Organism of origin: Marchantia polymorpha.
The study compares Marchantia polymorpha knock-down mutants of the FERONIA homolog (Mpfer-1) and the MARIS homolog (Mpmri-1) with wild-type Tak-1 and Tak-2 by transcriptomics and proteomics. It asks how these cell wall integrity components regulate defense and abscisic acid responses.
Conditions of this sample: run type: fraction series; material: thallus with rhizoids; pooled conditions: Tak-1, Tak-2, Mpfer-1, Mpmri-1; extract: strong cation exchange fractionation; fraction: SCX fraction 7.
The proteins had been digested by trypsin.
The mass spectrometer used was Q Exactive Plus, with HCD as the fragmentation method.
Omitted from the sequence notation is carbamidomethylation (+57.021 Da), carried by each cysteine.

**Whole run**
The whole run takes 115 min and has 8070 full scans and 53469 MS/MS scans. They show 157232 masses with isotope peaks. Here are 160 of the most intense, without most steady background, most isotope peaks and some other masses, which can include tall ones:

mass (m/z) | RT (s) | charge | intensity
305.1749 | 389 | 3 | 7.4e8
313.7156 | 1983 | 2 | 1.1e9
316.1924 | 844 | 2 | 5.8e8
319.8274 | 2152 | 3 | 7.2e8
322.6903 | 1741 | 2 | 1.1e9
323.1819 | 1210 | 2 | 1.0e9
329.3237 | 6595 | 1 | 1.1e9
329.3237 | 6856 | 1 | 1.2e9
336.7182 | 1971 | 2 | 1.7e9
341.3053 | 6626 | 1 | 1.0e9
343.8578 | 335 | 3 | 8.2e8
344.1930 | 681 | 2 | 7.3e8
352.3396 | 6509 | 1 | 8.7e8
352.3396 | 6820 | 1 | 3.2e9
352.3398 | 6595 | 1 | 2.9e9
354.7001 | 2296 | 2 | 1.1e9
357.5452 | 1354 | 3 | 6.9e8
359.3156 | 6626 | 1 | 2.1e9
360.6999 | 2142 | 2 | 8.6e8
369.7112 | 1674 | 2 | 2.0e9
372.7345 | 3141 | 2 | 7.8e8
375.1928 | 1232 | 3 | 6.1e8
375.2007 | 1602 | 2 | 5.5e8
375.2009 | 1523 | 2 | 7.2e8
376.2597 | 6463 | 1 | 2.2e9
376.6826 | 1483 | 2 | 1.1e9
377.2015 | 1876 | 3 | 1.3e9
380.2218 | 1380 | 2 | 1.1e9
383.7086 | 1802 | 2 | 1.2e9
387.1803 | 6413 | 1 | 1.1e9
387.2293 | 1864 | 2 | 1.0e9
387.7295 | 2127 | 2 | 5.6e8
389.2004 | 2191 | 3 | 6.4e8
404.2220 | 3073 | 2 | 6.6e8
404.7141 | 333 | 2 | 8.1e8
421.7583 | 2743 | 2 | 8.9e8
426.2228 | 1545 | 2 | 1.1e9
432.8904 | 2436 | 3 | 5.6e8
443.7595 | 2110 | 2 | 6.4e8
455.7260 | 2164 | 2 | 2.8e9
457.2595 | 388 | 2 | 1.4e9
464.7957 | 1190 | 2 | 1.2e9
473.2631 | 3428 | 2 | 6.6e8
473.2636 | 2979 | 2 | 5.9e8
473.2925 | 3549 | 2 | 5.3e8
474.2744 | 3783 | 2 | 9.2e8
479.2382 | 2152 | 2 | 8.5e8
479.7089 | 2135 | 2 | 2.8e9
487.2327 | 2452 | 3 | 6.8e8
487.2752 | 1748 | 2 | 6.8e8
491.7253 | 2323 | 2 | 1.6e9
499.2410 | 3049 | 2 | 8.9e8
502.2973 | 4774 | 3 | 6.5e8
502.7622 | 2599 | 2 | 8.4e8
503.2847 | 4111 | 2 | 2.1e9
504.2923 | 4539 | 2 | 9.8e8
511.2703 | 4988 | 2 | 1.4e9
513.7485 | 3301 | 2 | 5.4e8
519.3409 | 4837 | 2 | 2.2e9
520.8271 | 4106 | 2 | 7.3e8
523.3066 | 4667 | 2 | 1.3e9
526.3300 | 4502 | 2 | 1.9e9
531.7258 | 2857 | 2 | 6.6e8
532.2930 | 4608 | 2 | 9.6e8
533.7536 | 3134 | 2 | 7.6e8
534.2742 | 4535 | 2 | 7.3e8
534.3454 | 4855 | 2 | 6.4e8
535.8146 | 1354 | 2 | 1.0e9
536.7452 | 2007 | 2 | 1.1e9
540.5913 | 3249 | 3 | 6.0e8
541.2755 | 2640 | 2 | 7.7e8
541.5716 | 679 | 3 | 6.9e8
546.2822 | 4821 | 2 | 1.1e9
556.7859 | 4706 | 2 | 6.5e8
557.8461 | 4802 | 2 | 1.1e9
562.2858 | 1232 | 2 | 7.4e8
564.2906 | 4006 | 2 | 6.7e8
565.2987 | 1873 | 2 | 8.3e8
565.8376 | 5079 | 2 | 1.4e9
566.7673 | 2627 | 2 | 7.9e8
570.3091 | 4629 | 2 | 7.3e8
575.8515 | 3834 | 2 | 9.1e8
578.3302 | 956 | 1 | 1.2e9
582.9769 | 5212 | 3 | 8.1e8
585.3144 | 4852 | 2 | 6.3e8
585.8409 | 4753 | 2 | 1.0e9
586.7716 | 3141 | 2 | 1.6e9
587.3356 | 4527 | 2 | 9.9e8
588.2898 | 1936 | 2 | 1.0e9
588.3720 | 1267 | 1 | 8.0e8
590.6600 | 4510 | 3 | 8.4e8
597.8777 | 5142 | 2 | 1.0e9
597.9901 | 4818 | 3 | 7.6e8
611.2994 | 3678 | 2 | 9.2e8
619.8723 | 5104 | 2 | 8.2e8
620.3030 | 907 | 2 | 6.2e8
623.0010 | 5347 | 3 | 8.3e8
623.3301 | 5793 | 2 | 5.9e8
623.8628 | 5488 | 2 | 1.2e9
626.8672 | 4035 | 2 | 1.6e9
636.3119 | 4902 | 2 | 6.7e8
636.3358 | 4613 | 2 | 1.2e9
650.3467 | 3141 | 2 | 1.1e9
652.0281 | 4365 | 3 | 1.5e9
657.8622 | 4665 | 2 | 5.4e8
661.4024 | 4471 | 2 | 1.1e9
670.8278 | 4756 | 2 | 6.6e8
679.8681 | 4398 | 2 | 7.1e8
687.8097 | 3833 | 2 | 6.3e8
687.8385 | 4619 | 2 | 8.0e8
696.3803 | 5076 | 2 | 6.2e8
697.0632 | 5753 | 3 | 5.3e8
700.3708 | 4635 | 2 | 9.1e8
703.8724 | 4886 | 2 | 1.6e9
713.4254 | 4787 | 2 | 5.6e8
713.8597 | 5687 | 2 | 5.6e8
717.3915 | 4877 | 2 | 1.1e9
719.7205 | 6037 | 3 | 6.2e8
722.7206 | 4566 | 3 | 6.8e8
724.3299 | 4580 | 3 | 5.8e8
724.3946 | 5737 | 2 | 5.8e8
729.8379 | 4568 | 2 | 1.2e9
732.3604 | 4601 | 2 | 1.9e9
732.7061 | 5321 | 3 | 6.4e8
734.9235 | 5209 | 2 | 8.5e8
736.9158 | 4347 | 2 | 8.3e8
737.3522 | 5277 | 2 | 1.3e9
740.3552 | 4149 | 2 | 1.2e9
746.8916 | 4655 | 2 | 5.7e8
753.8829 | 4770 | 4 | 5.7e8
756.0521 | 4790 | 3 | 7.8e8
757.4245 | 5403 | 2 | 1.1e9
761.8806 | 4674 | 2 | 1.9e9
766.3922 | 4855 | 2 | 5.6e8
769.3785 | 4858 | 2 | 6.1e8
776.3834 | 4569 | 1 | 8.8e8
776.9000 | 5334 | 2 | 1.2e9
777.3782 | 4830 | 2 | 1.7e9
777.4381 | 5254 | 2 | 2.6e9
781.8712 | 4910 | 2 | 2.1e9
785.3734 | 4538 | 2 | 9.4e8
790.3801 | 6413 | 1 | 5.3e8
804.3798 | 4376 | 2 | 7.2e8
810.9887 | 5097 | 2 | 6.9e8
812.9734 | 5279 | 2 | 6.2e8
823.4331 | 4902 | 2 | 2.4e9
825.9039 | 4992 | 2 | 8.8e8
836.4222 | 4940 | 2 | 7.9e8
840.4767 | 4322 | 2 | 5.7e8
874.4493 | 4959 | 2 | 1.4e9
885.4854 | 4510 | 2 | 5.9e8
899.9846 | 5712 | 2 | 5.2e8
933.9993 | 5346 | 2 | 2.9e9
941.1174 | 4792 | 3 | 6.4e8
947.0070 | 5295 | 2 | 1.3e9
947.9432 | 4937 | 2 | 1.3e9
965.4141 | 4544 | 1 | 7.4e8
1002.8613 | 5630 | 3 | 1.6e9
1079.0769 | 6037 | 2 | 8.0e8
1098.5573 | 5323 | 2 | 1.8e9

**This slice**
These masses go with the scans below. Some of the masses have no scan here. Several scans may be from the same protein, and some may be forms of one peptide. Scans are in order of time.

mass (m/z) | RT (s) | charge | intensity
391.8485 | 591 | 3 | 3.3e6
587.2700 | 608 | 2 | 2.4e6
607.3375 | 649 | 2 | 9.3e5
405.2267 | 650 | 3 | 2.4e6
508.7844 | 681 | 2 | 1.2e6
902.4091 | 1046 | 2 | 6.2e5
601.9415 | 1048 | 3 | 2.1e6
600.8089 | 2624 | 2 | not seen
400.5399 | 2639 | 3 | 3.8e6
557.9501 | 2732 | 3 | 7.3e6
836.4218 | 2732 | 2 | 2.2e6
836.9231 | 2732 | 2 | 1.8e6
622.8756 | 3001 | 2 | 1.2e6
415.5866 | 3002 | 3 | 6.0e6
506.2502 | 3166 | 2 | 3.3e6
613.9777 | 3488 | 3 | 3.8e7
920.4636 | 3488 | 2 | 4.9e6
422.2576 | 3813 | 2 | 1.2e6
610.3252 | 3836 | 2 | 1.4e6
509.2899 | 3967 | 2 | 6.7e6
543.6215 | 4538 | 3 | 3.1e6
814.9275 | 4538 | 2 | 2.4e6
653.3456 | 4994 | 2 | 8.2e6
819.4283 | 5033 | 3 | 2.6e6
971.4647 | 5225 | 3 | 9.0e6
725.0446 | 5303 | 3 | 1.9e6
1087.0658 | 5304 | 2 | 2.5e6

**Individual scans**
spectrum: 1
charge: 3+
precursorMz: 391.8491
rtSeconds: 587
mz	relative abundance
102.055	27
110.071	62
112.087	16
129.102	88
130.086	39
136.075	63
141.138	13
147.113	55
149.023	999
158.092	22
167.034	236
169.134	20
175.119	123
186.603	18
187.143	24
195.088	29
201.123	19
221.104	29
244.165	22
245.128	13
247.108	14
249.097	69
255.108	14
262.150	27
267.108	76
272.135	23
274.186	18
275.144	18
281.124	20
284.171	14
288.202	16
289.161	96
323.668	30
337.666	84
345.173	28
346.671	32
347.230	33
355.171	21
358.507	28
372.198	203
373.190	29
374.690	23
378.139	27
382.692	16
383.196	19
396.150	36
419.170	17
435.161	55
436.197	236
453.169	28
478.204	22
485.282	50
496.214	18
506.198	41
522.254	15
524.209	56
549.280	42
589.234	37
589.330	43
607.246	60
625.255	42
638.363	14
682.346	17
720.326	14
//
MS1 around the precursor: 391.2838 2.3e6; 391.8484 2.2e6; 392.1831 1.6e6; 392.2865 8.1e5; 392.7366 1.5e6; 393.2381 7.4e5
Marked peaks:
- 436.197: y3
- 372.198: y3-CH4SO
- 175.119: y1
- 289.161: y2
- 267.108: b2
- 249.097: b2-H2O
- 110.071: immonium H
- 607.246: b6-H2O
- 524.209: b5
- 435.161: b4-H2O
- 485.282: y4-CH4SO
- 625.255: b6
- 549.280: y4
- 506.198: b5-H2O
- 396.150: b3
- 453.169: b4
- 378.139: b3-H2O
- 102.055: a1
- 272.135: y2-NH3
- 158.092: y1-NH3
- 496.214: a5
- 275.144: y4++
- 419.170: y3-NH3
- 112.087: immonium R-NH3
- 720.326: b7-H2O
Best candidate: EHEGATIM[+15.9949]NR
Confidence in the match: high
Protein: Tropinone reductase-like 3 (Mp_5g06500, A0AAF6BFL1)

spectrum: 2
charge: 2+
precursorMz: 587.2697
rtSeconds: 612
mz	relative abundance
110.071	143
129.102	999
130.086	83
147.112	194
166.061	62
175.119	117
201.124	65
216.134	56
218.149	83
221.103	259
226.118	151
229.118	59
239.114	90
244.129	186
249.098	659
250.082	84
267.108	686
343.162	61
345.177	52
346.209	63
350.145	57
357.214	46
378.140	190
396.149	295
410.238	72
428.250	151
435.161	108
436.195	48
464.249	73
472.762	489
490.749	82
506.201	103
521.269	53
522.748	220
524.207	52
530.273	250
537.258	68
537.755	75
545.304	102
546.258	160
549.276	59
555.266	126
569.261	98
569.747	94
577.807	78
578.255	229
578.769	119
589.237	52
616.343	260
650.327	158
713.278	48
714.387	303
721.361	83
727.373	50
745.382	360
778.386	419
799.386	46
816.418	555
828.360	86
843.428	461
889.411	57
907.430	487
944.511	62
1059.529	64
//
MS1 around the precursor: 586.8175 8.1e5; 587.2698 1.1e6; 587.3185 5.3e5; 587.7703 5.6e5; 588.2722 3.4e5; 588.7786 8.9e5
The same neutral mass as scan 1, at another charge and at about the same time. Shared peaks include that scan's b2, b3, b5, y1, y3 and y4.
Marked peaks:
- 267.108: b2
- 249.098: b2-H2O
- 907.430: y8
- 843.428: y8-CH4SO
- 778.386: y7
- 714.387: y7-CH4SO
- 396.149: b3
- 578.255: parent-H2O++
- 522.748: y9++
- 378.140: b3-H2O
- 650.327: y5
- 110.071: immonium H
- 555.266: parent-CH4SO++
- 175.119: y1
- 435.161: b4-H2O
- 506.201: b5-H2O
- 239.114: a2
- 721.361: y6
- 490.749: y9-CH4SO++
- 549.276: y4
- 889.411: y8-H2O
- 524.207: b5
- 436.195: y3
Best candidate: EHEGATIM[+15.9949]NR
Confidence in the match: high
Protein: Tropinone reductase-like 3 (Mp_5g06500, A0AAF6BFL1)
Likely also present: IDKAEAAQQAK (2+, m/z 586.82): y1 147.112, y2 218.149, b2 229.118, y3 346.209, b3 357.214, b4 428.250, y5 545.304, y6 616.343, y7 745.382, y8 816.418, y9 944.511

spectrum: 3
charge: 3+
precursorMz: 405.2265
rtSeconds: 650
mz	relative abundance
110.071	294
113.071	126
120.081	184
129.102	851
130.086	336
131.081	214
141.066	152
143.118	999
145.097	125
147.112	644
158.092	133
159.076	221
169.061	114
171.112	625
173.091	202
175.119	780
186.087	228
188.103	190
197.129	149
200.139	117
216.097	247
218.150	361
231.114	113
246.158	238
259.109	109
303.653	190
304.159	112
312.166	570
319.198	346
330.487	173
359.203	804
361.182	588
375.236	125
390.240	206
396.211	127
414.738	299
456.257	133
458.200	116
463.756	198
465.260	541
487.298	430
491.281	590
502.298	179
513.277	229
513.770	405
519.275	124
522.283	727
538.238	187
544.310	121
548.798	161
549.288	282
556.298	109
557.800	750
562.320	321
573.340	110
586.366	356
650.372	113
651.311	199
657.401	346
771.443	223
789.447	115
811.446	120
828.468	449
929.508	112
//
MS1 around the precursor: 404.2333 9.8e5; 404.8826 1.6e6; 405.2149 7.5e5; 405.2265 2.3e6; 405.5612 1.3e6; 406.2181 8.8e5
Marked peaks:
- 143.118: a2
- 359.203: y3
- 175.119: y1
- 557.800: y11++
- 522.283: y10++
- 171.112: b2
- 465.260: y9++
- 828.468: y8
- 487.298: y4
- 513.770: y10-NH3++
- 586.366: y5
- 657.401: y6
- 414.738: y8++
- 549.288: y11-NH3++
- 216.097: int(NT)
- 513.277: y10-H2O++
- 186.087: int(AN)
- 771.443: y7
- 188.103: int(NT-CO)
- 548.798: y11-H2O++
- 158.092: y1-NH3
- 456.257: y9-H2O++
- 811.446: y8-NH3
- 929.508: y9
Best candidate: VANTGNAVKPSR
Confidence in the match: high
Protein: Clathrin/coatomer adaptor adaptin-like N-terminal domain-containing protein (Mp_4g10170, A0AAF6B8C6)
Likely also present: TGQHNLATATAK (3+, m/z 404.88): y1 147.112, b2 159.076, y2 218.150, y3 319.198, y5 491.281, b5 538.238, y6 562.320, y8 789.447

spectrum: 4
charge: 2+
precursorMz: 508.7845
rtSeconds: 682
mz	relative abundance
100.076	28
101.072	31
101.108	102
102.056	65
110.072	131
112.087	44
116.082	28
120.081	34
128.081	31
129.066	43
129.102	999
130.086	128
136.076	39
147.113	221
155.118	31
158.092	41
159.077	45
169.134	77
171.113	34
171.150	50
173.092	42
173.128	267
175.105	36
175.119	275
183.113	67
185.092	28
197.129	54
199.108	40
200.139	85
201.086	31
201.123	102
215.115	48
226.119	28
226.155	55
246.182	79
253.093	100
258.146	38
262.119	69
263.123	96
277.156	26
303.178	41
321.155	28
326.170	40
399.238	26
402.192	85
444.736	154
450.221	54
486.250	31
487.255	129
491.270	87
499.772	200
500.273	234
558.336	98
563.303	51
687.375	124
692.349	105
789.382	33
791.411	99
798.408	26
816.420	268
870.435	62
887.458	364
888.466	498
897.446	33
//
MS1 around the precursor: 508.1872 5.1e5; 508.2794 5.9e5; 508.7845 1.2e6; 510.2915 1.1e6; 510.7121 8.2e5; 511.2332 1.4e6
Marked peaks:
- 129.102: y1-H2O
- 888.466: y8
- 500.273: parent-NH3++
- 147.113: y1
- 499.772: parent-H2O++
- 444.736: y8++
- 130.086: y1-NH3
- 692.349: y6
- 101.108: a1
- 791.411: y7
- 102.056: immonium E
- 226.155: b2
- 450.221: y4
- 563.303: y5
- 326.170: int(PVE)
- 258.146: y2-H2O
Best candidate: KPVEISSEK
Confidence in the match: high
Protein: Clathrin/coatomer adaptor adaptin-like N-terminal domain-containing protein (Mp_4g10170, A0AAF6B8C6)

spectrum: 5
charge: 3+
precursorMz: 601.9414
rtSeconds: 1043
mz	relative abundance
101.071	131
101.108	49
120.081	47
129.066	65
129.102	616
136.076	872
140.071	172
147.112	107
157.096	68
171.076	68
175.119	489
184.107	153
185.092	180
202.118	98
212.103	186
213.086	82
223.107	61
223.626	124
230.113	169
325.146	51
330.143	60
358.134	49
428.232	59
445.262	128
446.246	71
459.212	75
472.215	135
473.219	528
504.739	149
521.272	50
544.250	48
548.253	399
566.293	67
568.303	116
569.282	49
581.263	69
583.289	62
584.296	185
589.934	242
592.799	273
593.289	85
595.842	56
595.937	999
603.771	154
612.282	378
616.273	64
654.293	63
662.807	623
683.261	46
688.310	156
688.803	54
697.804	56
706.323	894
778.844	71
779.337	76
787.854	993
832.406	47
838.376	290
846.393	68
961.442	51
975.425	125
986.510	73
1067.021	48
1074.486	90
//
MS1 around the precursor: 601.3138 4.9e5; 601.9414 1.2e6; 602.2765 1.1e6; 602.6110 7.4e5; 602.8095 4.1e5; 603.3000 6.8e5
Marked peaks:
- 595.937: parent-H2O+++
- 787.854: y14++
- 706.323: y13++
- 136.076: immonium Y
- 662.807: y12++
- 175.119: y1
- 548.253: y10++
- 612.282: y11++
- 838.376: y15++
- 212.103: b2-H2O
- 230.113: b2
- 603.771: y11-NH3++
- 504.739: y9++
- 101.071: a1
- 223.626: y3++
- 202.118: a2
- 213.086: b2-NH3
- 779.337: y14-NH3++
- 446.246: y3
- 778.844: y14-H2O++
- 654.293: y12-NH3++
- 428.232: y3-H2O
- 697.804: y13-NH3++
- 544.250: y4-NH3
Best candidate: QTYSTQSSTTSADRDR
Confidence in the match: high
Protein: Clathrin/coatomer adaptor adaptin-like N-terminal domain-containing protein (Mp_4g10170, A0AAF6B8C6)

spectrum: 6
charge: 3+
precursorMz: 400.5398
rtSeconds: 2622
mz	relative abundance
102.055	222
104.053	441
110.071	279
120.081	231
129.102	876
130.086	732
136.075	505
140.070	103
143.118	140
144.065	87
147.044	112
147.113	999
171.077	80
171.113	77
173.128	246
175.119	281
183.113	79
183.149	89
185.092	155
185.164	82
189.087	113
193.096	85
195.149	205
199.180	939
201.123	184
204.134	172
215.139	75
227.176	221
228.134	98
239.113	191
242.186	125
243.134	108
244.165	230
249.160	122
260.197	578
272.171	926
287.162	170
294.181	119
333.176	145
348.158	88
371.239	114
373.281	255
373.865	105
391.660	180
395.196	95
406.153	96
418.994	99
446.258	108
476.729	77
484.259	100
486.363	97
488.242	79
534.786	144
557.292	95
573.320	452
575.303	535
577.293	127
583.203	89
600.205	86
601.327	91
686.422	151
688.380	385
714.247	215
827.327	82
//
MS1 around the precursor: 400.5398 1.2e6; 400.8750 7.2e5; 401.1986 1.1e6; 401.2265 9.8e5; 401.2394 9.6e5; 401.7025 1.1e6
Marked peaks:
- 147.113: y1
- 129.102: y1-H2O
- 130.086: y1-NH3
- 260.197: y2
- 104.053: immonium M
- 110.071: immonium H
- 373.281: y3
- 714.247: b6
- 534.786: y9++
- 242.186: y2-H2O
- 484.259: y8++
- 486.363: y4
- 600.205: b5
- 827.327: b7
Best candidate: MTHDDNLLLK
Confidence in the match: high
Protein: Clathrin/coatomer adaptor adaptin-like N-terminal domain-containing protein (Mp_4g10170, A0AAF6B8C6)

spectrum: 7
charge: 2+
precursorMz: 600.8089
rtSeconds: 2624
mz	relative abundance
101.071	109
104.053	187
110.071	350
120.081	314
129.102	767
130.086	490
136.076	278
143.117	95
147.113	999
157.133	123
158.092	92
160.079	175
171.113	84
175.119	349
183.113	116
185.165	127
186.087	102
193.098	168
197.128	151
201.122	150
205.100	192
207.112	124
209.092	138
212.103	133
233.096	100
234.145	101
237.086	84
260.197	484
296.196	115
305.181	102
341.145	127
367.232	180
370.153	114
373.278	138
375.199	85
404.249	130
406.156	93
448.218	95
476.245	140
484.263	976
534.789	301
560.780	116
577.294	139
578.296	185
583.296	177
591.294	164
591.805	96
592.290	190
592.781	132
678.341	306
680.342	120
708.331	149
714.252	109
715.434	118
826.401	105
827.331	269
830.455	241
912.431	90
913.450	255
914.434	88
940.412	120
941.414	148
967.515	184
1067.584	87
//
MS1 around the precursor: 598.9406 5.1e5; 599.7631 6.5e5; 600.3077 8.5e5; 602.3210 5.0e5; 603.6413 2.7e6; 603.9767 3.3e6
Marked peaks:
- 147.113: y1
- 484.263: y8++
- 129.102: y1-H2O
- 130.086: y1-NH3
- 260.197: y2
- 110.071: immonium H
- 534.789: y9++
- 827.331: b7
- 830.455: y7
- 205.100: a2
- 104.053: immonium M
- 967.515: y8
- 591.294: parent-H2O++
- 941.414: b8 isotope
- 373.278: y3
- 940.412: b8
- 715.434: y6
- 370.153: b3
- 714.252: b6
- 233.096: b2
Best candidate: MTHDDNLLLK with an M+1 precursor
Confidence in the match: high
Protein: Clathrin/coatomer adaptor adaptin-like N-terminal domain-containing protein (Mp_4g10170, A0AAF6B8C6)

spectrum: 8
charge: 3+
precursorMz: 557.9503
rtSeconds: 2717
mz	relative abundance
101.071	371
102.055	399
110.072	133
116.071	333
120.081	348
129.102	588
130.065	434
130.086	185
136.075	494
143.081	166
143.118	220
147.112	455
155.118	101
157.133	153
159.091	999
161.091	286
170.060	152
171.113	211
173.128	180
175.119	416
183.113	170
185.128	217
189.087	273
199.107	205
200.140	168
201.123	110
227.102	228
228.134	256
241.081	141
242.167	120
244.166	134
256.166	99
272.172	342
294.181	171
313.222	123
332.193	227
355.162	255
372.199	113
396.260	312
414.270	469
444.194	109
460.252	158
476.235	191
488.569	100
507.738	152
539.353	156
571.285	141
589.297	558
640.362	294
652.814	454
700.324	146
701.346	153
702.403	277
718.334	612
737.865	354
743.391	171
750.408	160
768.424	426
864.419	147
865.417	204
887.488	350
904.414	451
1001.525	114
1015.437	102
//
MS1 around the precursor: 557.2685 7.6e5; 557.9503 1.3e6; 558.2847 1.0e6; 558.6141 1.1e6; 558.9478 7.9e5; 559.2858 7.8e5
Marked peaks:
- 159.091: immonium W
- 718.334: y6
- 129.102: y1-H2O
- 589.297: y5
- 414.270: b4
- 147.112: y1
- 904.414: y7
- 768.424: b7
- 102.055: immonium E
- 101.071: immonium Q
- 396.260: b4-H2O
- 640.362: b6
- 355.162: int(PEQ)
- 332.193: y3
- 130.086: y1-NH3
- 183.113: b2-NH3
- 200.140: b2
- 750.408: b7-H2O
- 460.252: y4
- 507.738: y8-H2O++
- 700.324: y6-H2O
- 571.285: y5-H2O
- 313.222: b3
- 201.123: y2-NH3
- 444.194: y7-NH3++
- 1015.437: y8-NH3
- 256.166: b5++
Best candidate: KALTPEQWEEQNAK
Confidence in the match: high
Protein: BolA-like protein (AXG93_146s1190, A0A176W7S2)

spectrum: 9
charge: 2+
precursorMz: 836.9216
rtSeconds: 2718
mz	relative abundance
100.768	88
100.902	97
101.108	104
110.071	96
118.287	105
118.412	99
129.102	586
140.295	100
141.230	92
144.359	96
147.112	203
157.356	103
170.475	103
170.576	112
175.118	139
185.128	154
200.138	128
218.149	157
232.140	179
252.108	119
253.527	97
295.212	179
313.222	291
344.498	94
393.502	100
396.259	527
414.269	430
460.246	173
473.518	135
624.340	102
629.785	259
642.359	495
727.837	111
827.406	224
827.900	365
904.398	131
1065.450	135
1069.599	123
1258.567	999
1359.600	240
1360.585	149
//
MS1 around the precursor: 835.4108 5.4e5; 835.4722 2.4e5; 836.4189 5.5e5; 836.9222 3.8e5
Marked peaks:
- 1258.567: y10
- 129.102: y1-H2O
- 396.259: b4-H2O
- 414.269: b4
- 827.900: parent-NH3++
- 313.222: b3
- 629.785: y10++
- 1359.600: y11
- 827.406: parent-H2O++
- 147.112: y1
- 295.212: b3-H2O
- 460.246: y4
- 218.149: y2
- 185.128: int(AL)
- 904.398: y7
- 200.138: b2
- 727.837: b12++
- 101.108: a1
Best candidate: KALTPEQWEEQNAK with an M+1 precursor
Confidence in the match: fairly high
Protein: BolA-like protein (AXG93_146s1190, A0A176W7S2)

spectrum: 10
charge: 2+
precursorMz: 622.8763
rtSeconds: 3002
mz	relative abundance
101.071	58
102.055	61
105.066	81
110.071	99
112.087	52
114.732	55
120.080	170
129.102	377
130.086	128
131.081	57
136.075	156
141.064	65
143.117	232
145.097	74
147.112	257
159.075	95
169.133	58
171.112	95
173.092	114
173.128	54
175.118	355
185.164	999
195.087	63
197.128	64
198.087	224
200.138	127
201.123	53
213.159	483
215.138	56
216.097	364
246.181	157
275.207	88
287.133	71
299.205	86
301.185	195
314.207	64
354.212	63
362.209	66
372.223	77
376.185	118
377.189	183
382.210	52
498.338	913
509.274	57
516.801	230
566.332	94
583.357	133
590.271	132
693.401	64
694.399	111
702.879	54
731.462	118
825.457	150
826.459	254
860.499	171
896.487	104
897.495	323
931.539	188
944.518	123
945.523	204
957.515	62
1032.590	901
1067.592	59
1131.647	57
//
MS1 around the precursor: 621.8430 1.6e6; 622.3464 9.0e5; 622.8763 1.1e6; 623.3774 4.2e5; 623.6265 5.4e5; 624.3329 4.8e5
Marked peaks:
- 185.164: a2
- 1032.590: y9
- 213.159: b2
- 129.102: y1-H2O
- 147.112: y1
- 516.801: y9++
- 931.539: y8
- 860.499: y7
- 130.086: y1-NH3
- 731.462: y6
- 566.332: y10++
- 275.207: y2
- 314.207: b3
- 102.055: immonium E
- 1131.647: y10
Best candidate: IVTAEIETLKK
Confidence in the match: high
Protein: Clathrin/coatomer adaptor adaptin-like N-terminal domain-containing protein (Mp_4g10170, A0AAF6B8C6)

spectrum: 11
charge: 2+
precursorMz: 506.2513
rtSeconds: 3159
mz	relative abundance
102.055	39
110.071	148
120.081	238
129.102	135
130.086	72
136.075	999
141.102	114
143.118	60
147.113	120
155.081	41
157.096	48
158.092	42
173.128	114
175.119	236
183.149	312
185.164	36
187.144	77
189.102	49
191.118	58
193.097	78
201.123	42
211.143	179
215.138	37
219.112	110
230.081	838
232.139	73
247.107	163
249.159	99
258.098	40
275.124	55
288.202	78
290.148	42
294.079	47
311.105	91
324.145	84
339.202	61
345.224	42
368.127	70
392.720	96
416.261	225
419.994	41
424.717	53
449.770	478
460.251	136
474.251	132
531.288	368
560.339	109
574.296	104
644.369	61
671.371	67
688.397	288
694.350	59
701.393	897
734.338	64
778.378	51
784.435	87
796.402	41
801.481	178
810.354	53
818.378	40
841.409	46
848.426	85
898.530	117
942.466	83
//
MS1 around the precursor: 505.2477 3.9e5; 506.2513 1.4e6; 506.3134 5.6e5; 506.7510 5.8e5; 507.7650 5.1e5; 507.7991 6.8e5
Marked peaks:
- 136.075: immonium Y
- 701.393: y7
- 531.288: y5
- 175.119: y1
- 416.261: y4
- 247.107: b2-CH4SO
- 474.251: parent-CH4SO++
- 392.720: y8-CH4SO++
- 311.105: b2
- 848.426: y8
- 232.139: y2
- 368.127: b3
- 644.369: y6
- 424.717: y8++
- 158.092: y1-NH3
- 345.224: y3
Best candidate: YM[+15.9949]GIDALGR
Confidence in the match: high
Protein: Clathrin/coatomer adaptor adaptin-like N-terminal domain-containing protein (Mp_4g10170, A0AAF6B8C6)
Likely also present: IPIQATIGAK (2+, m/z 506.31): y1 147.113, b2 211.143, y6 560.339, y7 688.397, y8 801.481, y9 898.530

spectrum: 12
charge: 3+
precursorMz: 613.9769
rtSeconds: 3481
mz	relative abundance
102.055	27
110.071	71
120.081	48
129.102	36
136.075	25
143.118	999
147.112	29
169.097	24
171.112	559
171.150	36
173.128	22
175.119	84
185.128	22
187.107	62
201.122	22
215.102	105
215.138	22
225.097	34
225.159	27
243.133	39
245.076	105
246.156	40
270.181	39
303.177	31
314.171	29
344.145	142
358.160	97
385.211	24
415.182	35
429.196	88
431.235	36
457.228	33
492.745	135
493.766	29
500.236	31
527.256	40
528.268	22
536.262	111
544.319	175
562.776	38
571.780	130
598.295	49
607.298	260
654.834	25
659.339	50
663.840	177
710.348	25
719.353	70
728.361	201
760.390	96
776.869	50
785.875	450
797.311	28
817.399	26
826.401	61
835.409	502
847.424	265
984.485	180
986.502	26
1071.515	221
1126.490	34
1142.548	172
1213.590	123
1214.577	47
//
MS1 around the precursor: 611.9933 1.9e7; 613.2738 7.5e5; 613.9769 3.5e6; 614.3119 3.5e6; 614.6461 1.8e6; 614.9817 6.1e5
Marked peaks:
- 143.118: a2
- 171.112: b2
- 835.409: y15++
- 785.875: y14++
- 847.424: y7
- 607.298: y11++
- 1071.515: y9
- 728.361: y13++
- 984.485: y8
- 663.840: y12++
- 544.319: y4
- 1142.548: y10
- 344.145: int(VDE)
- 492.745: y8++
- 571.780: y10++
- 1213.590: y11
- 536.262: y9++
- 245.076: int(DE)
- 215.102: int(VD)
- 358.160: int(DEL)
- 760.390: y6
- 429.196: int(DELA)
- 175.119: y1
- 110.071: immonium H
- 719.353: y13-H2O++
- 187.107: int(VD-CO)
- 826.401: y15-H2O++
- 776.869: y14-H2O++
- 659.339: y5
- 598.295: y11-H2O++
- 527.256: y9-H2O++
- 243.133: int(EL)
- 270.181: b3
- 562.776: y10-H2O++
- 431.235: y3
- 225.097: int(SH)
- 457.228: int(VDEL)
- 303.177: y2
- 314.171: int(VVD)
- 102.055: immonium E
- 654.834: y12-H2O++
- 385.211: b4
- 185.128: int(LA)
- 215.138: int(EL-CO)
Best candidate: AVVDELAASHSTDLQQR
Confidence in the match: high
Protein: Clathrin/coatomer adaptor adaptin-like N-terminal domain-containing protein (Mp_4g10170, A0AAF6B8C6)

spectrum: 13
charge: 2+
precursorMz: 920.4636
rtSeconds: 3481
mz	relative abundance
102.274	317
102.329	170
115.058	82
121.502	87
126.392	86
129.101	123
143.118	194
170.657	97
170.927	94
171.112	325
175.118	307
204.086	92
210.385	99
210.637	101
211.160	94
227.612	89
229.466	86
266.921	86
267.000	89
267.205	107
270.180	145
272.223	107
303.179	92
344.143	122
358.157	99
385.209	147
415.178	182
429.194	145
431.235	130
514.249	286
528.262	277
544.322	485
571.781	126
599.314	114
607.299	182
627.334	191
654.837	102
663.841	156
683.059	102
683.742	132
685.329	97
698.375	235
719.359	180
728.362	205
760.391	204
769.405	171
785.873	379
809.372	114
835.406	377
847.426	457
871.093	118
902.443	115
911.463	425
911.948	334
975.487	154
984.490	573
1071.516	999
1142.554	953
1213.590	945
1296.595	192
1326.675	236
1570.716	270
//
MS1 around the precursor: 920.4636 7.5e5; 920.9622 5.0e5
The same neutral mass as scan 12, at another charge and at about the same time. The peaks in common include scan 12's y10, y10++, y11, y11++, y12++, y13++, y14++ and y15++.
Marked peaks:
- 1071.516: y9
- 1142.554: y10
- 1213.590: y11
- 984.490: y8
- 544.322: y4
- 847.426: y7
- 911.463: parent-H2O++
- 785.873: y14++
- 835.406: y15++
- 911.948: parent-NH3++
- 171.112: b2
- 175.118: y1
- 514.249: b5
- 1326.675: y12
- 698.375: b7
- 728.362: y13++
- 760.391: y6
- 143.118: a2
- 1296.595: b13
- 627.334: b6
- 607.299: y11++
- 719.359: y13-H2O++
- 769.405: b8
- 663.841: y12++
- 975.487: b10-H2O
- 385.209: b4
- 270.180: b3
- 429.194: int(DELA)
- 431.235: y3
- 571.781: y10++
- 344.143: int(VDE)
- 654.837: y12-H2O++
- 303.179: y2
Best candidate: AVVDELAASHSTDLQQR
Confidence in the match: high
Protein: Clathrin/coatomer adaptor adaptin-like N-terminal domain-containing protein (Mp_4g10170, A0AAF6B8C6)

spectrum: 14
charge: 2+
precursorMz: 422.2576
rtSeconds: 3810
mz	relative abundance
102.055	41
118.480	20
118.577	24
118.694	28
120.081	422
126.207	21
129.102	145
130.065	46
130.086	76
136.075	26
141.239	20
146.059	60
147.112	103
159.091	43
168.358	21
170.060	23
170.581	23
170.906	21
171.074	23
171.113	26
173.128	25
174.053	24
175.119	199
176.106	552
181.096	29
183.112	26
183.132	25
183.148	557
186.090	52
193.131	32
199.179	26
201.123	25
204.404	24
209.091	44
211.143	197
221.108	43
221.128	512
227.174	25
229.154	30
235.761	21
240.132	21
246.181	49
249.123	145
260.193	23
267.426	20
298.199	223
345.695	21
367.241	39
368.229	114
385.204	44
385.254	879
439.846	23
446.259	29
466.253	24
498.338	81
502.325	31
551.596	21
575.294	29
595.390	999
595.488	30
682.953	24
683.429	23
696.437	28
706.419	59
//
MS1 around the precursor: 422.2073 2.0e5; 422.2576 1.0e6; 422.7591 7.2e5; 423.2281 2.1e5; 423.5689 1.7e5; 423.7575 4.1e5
Marked peaks:
- 595.390: y5
- 385.254: y3
- 183.148: int(PI-CO)
- 221.128: a2
- 120.081: immonium F
- 298.199: y5++
- 175.119: y1
- 211.143: int(PI)
- 249.123: b2
- 368.229: y3-NH3
- 498.338: y4
- 367.241: y3-H2O
- 696.437: y6
Best candidate: FTPIPLR
Confidence in the match: high
Protein: MHD domain-containing protein (Mp_7g15640, A0AAF6C016)

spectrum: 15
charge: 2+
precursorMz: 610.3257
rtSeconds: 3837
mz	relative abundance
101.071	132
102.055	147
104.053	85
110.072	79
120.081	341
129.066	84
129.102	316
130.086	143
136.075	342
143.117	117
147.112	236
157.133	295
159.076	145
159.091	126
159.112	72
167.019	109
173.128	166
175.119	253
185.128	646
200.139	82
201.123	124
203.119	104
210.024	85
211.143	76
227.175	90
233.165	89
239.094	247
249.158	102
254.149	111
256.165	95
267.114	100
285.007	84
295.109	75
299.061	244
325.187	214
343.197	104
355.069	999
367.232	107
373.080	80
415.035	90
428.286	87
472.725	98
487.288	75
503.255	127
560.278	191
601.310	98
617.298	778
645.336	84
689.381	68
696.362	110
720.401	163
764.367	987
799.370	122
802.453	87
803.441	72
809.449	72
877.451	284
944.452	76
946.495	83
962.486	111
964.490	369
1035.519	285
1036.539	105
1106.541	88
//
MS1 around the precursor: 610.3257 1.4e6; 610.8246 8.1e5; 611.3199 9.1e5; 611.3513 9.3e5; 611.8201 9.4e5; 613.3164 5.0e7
Marked peaks:
- 764.367: y8
- 617.298: y7
- 185.128: b2
- 964.490: y10
- 120.081: immonium F
- 157.133: a2
- 1035.519: y11
- 877.451: y9
- 175.119: y1
- 325.187: b4-H2O
- 560.278: y6
- 173.128: int(SL-CO)
- 159.076: int(AS)
- 503.255: y5
- 201.123: int(SL)
- 343.197: b4
- 256.165: b3
Best candidate: LAASLFGGPSGSR
Confidence in the match: high
Protein: Clathrin/coatomer adaptor adaptin-like N-terminal domain-containing protein (Mp_4g10170, A0AAF6B8C6)

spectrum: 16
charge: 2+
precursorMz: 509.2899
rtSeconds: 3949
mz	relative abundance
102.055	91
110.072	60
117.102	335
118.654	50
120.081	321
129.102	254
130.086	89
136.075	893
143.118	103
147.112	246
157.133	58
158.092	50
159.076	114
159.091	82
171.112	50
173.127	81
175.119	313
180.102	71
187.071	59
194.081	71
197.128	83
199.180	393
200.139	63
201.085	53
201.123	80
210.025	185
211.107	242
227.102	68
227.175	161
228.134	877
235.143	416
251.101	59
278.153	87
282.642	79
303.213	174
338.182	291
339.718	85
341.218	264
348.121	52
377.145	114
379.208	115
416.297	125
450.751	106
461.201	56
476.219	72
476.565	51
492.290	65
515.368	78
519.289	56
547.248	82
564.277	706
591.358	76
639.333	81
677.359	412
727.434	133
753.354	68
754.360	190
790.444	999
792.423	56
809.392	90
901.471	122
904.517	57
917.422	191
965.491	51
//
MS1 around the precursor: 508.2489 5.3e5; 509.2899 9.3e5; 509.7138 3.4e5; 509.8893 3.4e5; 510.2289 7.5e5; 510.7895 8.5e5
Marked peaks:
- 790.444: y6
- 136.075: immonium Y
- 228.134: b2
- 564.277: y4
- 677.359: y5
- 199.180: int(LL-CO)
- 175.119: y1
- 338.182: y2
- 341.218: b3
- 211.107: b2-NH3
- 227.175: int(LL)
- 901.471: y7-NH3
- 450.751: y7-H2O++
- 102.055: immonium E
- 547.248: y4-NH3
- 282.642: y4++
- 227.102: int(PE)
- 200.139: a2
- 158.092: y1-NH3
Best candidate: VQLLPEYR
Confidence in the match: medium
Protein: Clathrin/coatomer adaptor adaptin-like N-terminal domain-containing protein (Mp_4g10170, A0AAF6B8C6), if the peptide is right

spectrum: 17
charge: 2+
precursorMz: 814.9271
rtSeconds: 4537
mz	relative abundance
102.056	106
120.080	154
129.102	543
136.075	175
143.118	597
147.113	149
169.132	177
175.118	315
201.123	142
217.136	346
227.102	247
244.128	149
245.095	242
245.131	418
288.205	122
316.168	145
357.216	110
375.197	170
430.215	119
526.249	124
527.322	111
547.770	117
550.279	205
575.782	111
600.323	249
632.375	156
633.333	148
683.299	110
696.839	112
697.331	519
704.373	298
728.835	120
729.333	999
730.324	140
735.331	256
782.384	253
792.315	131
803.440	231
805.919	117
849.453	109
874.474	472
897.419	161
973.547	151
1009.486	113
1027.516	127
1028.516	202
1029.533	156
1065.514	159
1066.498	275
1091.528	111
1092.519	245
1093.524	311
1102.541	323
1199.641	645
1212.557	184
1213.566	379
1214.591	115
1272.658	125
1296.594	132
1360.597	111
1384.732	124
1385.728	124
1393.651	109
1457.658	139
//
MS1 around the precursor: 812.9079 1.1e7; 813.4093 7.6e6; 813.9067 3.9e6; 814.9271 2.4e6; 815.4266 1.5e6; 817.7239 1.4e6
Marked peaks:
- 1199.641: y11
- 129.102: y1-H2O
- 874.474: y8
- 245.131: b2
- 217.136: a2
- 704.373: y6
- 600.323: y11++
- 803.440: y7
- 120.080: immonium F
- 973.547: y9
- 147.113: y1
- 633.333: y5
- 316.168: b3
- 1385.728: y13 isotope
- 1384.732: y13
- 430.215: b4
- 805.919: parent-H2O++
- 102.056: immonium E
Best candidate: IMANPEVAVAFQNPK
Confidence in the match: fairly high
Protein: Protein TIC 40, chloroplastic (Mp_3g00830, A0AAF6AW14)

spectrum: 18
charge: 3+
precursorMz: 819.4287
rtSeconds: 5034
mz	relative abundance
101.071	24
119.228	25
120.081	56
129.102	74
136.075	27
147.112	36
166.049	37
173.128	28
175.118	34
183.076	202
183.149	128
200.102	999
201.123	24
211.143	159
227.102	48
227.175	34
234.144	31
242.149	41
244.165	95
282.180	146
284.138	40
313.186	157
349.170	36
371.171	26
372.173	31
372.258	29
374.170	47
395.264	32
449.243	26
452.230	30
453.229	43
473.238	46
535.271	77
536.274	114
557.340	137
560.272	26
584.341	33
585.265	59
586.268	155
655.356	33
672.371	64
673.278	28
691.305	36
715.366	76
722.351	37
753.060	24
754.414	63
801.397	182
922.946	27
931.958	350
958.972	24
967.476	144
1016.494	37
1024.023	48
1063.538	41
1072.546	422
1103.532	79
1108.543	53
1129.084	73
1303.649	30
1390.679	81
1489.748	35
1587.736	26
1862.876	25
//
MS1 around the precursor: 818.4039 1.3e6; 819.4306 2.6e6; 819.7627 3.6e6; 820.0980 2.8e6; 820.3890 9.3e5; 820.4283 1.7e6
Marked peaks:
- 200.102: b2
- 1072.546: y20++
- 931.958: y17++
- 183.076: b2-NH3
- 801.397: y7
- 211.143: int(LP)
- 313.186: b3
- 282.180: int(PLA)
- 967.476: y18++
- 557.340: y5
- 183.149: int(LP-CO)
- 244.165: y2
- 1390.679: y13
- 1103.532: y10
- 715.366: y20+++
- 129.102: y1-H2O
- 1129.084: y21++
- 672.371: y6
- 120.081: immonium F
- 1024.023: y19++
- 227.102: int(PE)
- 374.170: int(PEF)
- 473.238: int(PEFV)
- 1063.538: y20-H2O++
- 242.149: y4-NH3++
- 1016.494: y9
- 147.112: y1
- 1489.748: y14
- 395.264: int(LPLA)
- 1303.649: y12
- 372.258: y3
- 173.128: int(SL-CO)
- 922.946: y17-H2O++
- 560.272: int(PEFVS)
- 753.060: y21+++
- 101.071: immonium Q
- 958.972: y18-NH3++
- 201.123: int(SL)
Best candidate: AQLPLAPEFVSSLSSQEN[+0.9840]GQKPK
Confidence in the match: high
Protein: MHD domain-containing protein (Mp_7g15640, A0AAF6C016)

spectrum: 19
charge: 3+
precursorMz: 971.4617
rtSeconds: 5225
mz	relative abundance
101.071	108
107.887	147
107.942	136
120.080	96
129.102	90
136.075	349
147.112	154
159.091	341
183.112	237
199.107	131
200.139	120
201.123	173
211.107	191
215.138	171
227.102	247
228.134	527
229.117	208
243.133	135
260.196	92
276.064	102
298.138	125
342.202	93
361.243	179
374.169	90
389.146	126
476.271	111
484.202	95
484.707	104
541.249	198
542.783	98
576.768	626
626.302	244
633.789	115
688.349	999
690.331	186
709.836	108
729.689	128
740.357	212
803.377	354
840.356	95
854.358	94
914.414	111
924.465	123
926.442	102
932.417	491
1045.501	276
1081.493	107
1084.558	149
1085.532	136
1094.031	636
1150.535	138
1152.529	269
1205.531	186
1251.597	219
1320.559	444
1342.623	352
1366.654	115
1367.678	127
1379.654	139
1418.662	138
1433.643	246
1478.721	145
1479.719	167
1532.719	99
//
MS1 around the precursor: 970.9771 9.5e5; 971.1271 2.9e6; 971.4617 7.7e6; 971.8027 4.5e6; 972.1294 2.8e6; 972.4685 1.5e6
Marked peaks:
- 688.349: y6
- 228.134: b2
- 932.417: y8
- 1320.559: y11
- 803.377: y7
- 1342.623: y23++
- 1045.501: y9
- 1152.529: b20-NH3++
- 227.102: int(PE)
- 1433.643: y12
- 229.117: int(ID)
- 211.107: b2-NH3
- 690.331: b12++
- 1205.531: y10
- 361.243: y3
- 201.123: int(ID-CO)
- 215.138: int(TL)
- 1479.719: b13 isotope
- 147.112: y1
- 1478.721: b13
- 1379.654: b12
- 243.133: int(LE)
- 199.107: int(PE-CO)
- 389.146: int(IDC)
- 200.139: a2
- 914.414: y8-H2O
- 476.271: y4
- 101.071: immonium Q
- 276.064: int(DC)
- 1532.719: y13
- 120.080: immonium F
- 260.196: y2
- 374.169: int(PEF)
- 129.102: y1-H2O
Best candidate: INPEFAEEHQLAVIDCLEDPDDTLK with an M+1 precursor
Confidence in the match: high
Protein: Clathrin/coatomer adaptor adaptin-like N-terminal domain-containing protein (Mp_4g10170, A0AAF6B8C6)

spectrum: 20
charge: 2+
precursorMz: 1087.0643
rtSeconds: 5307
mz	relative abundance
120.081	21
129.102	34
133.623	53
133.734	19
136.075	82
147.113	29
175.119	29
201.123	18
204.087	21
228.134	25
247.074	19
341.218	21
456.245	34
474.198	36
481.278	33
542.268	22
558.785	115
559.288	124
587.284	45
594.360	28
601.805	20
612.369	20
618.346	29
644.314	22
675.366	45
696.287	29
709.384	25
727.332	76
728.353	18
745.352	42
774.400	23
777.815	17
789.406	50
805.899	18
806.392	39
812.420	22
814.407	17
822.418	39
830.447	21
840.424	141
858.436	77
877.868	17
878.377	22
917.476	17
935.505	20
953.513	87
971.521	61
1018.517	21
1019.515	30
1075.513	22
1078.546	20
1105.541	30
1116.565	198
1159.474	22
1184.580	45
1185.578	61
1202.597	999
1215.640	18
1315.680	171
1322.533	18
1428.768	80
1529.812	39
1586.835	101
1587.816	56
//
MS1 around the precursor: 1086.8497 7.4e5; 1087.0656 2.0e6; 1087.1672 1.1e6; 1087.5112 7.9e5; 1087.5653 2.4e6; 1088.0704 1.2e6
Marked peaks:
- 1202.597: y12
- 1315.680: y13
- 840.424: b9-H2O
- 559.288: a6
- 1586.835: y16
- 953.513: b10-H2O
- 1428.768: y14
- 858.436: b9
- 971.521: b10
- 1185.578: y12-NH3
- 789.406: y8
- 675.366: y7
- 1184.580: y12-H2O
- 587.284: b6
- 745.352: b8
- 1529.812: y15
- 474.198: b5
- 129.102: y1-H2O
- 1105.541: y11
- 147.113: y1
- 618.346: y6
- 228.134: int(LGG)
- 830.447: a9
- 341.218: int(LGGL)
- 1018.517: y10
- 601.805: y12++
- 1078.546: parent-NH3++
- 247.074: b2
- 201.123: int(SL)
- 917.476: y9
Best candidate: MDLGGLGTLIPSTQNGPSSSLK
Confidence in the match: high
Protein: Clathrin/coatomer adaptor adaptin-like N-terminal domain-containing protein (Mp_4g10170, A0AAF6B8C6)

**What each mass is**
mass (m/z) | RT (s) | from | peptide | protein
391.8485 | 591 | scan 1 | EHEGATIM[+15.9949]NR | Tropinone reductase-like 3 (A0AAF6BFL1)
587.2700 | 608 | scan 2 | EHEGATIM[+15.9949]NR | Tropinone reductase-like 3 (A0AAF6BFL1)
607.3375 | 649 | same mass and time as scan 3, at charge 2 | VANTGNAVKPSR | Clathrin/coatomer adaptor adaptin-like N-terminal domain-containing protein (A0AAF6B8C6)
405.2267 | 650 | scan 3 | VANTGNAVKPSR | Clathrin/coatomer adaptor adaptin-like N-terminal domain-containing protein (A0AAF6B8C6)
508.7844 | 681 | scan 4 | KPVEISSEK | Clathrin/coatomer adaptor adaptin-like N-terminal domain-containing protein (A0AAF6B8C6)
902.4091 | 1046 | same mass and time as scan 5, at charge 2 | QTYSTQSSTTSADRDR | Clathrin/coatomer adaptor adaptin-like N-terminal domain-containing protein (A0AAF6B8C6)
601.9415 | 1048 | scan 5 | QTYSTQSSTTSADRDR | Clathrin/coatomer adaptor adaptin-like N-terminal domain-containing protein (A0AAF6B8C6)
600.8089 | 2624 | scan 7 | MTHDDNLLLK with an M+1 precursor | Clathrin/coatomer adaptor adaptin-like N-terminal domain-containing protein (A0AAF6B8C6)
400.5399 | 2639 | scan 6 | MTHDDNLLLK | Clathrin/coatomer adaptor adaptin-like N-terminal domain-containing protein (A0AAF6B8C6)
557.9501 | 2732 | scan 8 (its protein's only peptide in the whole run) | KALTPEQWEEQNAK | BolA-like protein (A0A176W7S2) (rests on one peptide)
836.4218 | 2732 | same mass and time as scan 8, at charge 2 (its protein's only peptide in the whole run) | KALTPEQWEEQNAK | BolA-like protein (A0A176W7S2) (rests on one peptide)
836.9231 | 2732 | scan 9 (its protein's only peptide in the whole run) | KALTPEQWEEQNAK with an M+1 precursor | BolA-like protein (A0A176W7S2) (rests on one peptide)
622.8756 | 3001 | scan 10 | IVTAEIETLKK | Clathrin/coatomer adaptor adaptin-like N-terminal domain-containing protein (A0AAF6B8C6)
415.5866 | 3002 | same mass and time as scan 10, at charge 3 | IVTAEIETLKK | Clathrin/coatomer adaptor adaptin-like N-terminal domain-containing protein (A0AAF6B8C6)
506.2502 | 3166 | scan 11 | YM[+15.9949]GIDALGR | Clathrin/coatomer adaptor adaptin-like N-terminal domain-containing protein (A0AAF6B8C6)
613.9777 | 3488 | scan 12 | AVVDELAASHSTDLQQR | Clathrin/coatomer adaptor adaptin-like N-terminal domain-containing protein (A0AAF6B8C6)
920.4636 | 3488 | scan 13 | AVVDELAASHSTDLQQR | Clathrin/coatomer adaptor adaptin-like N-terminal domain-containing protein (A0AAF6B8C6)
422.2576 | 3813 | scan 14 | FTPIPLR | MHD domain-containing protein (A0AAF6C016)
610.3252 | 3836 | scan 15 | LAASLFGGPSGSR | Clathrin/coatomer adaptor adaptin-like N-terminal domain-containing protein (A0AAF6B8C6)
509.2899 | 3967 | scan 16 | VQLLPEYR (uncertain) | Clathrin/coatomer adaptor adaptin-like N-terminal domain-containing protein (A0AAF6B8C6), if the peptide is right
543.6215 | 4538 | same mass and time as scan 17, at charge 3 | IMANPEVAVAFQNPK | Protein TIC 40, chloroplastic (A0AAF6AW14)
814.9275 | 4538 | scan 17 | IMANPEVAVAFQNPK | Protein TIC 40, chloroplastic (A0AAF6AW14)
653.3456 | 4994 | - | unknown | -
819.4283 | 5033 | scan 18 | AQLPLAPEFVSSLSSQEN[+0.9840]GQKPK | MHD domain-containing protein (A0AAF6C016)
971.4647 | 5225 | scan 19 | INPEFAEEHQLAVIDCLEDPDDTLK with an M+1 precursor | Clathrin/coatomer adaptor adaptin-like N-terminal domain-containing protein (A0AAF6B8C6)
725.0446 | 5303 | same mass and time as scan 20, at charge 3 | MDLGGLGTLIPSTQNGPSSSLK | Clathrin/coatomer adaptor adaptin-like N-terminal domain-containing protein (A0AAF6B8C6)
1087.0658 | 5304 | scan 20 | MDLGGLGTLIPSTQNGPSSSLK | Clathrin/coatomer adaptor adaptin-like N-terminal domain-containing protein (A0AAF6B8C6)

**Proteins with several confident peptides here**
- Scans 3, 4, 5, 6, 7, 10, 11, 12, 13, 15, 19 and 20: 10 peptides of Clathrin/coatomer adaptor adaptin-like N-terminal domain-containing protein (Mp_4g10170, A0AAF6B8C6). These scans cover residues 32-42, 81-90, 331-339, 343-367, 557-573, 632-653, 725-740, 774-782 and 785-809 of its 991 residues. Scan 16 may belong here too.
- Scans 14 and 18: 2 peptides of MHD domain-containing protein (Mp_7g15640, A0AAF6C016). These scans cover residues 496-502 and 579-601 of its 651 residues.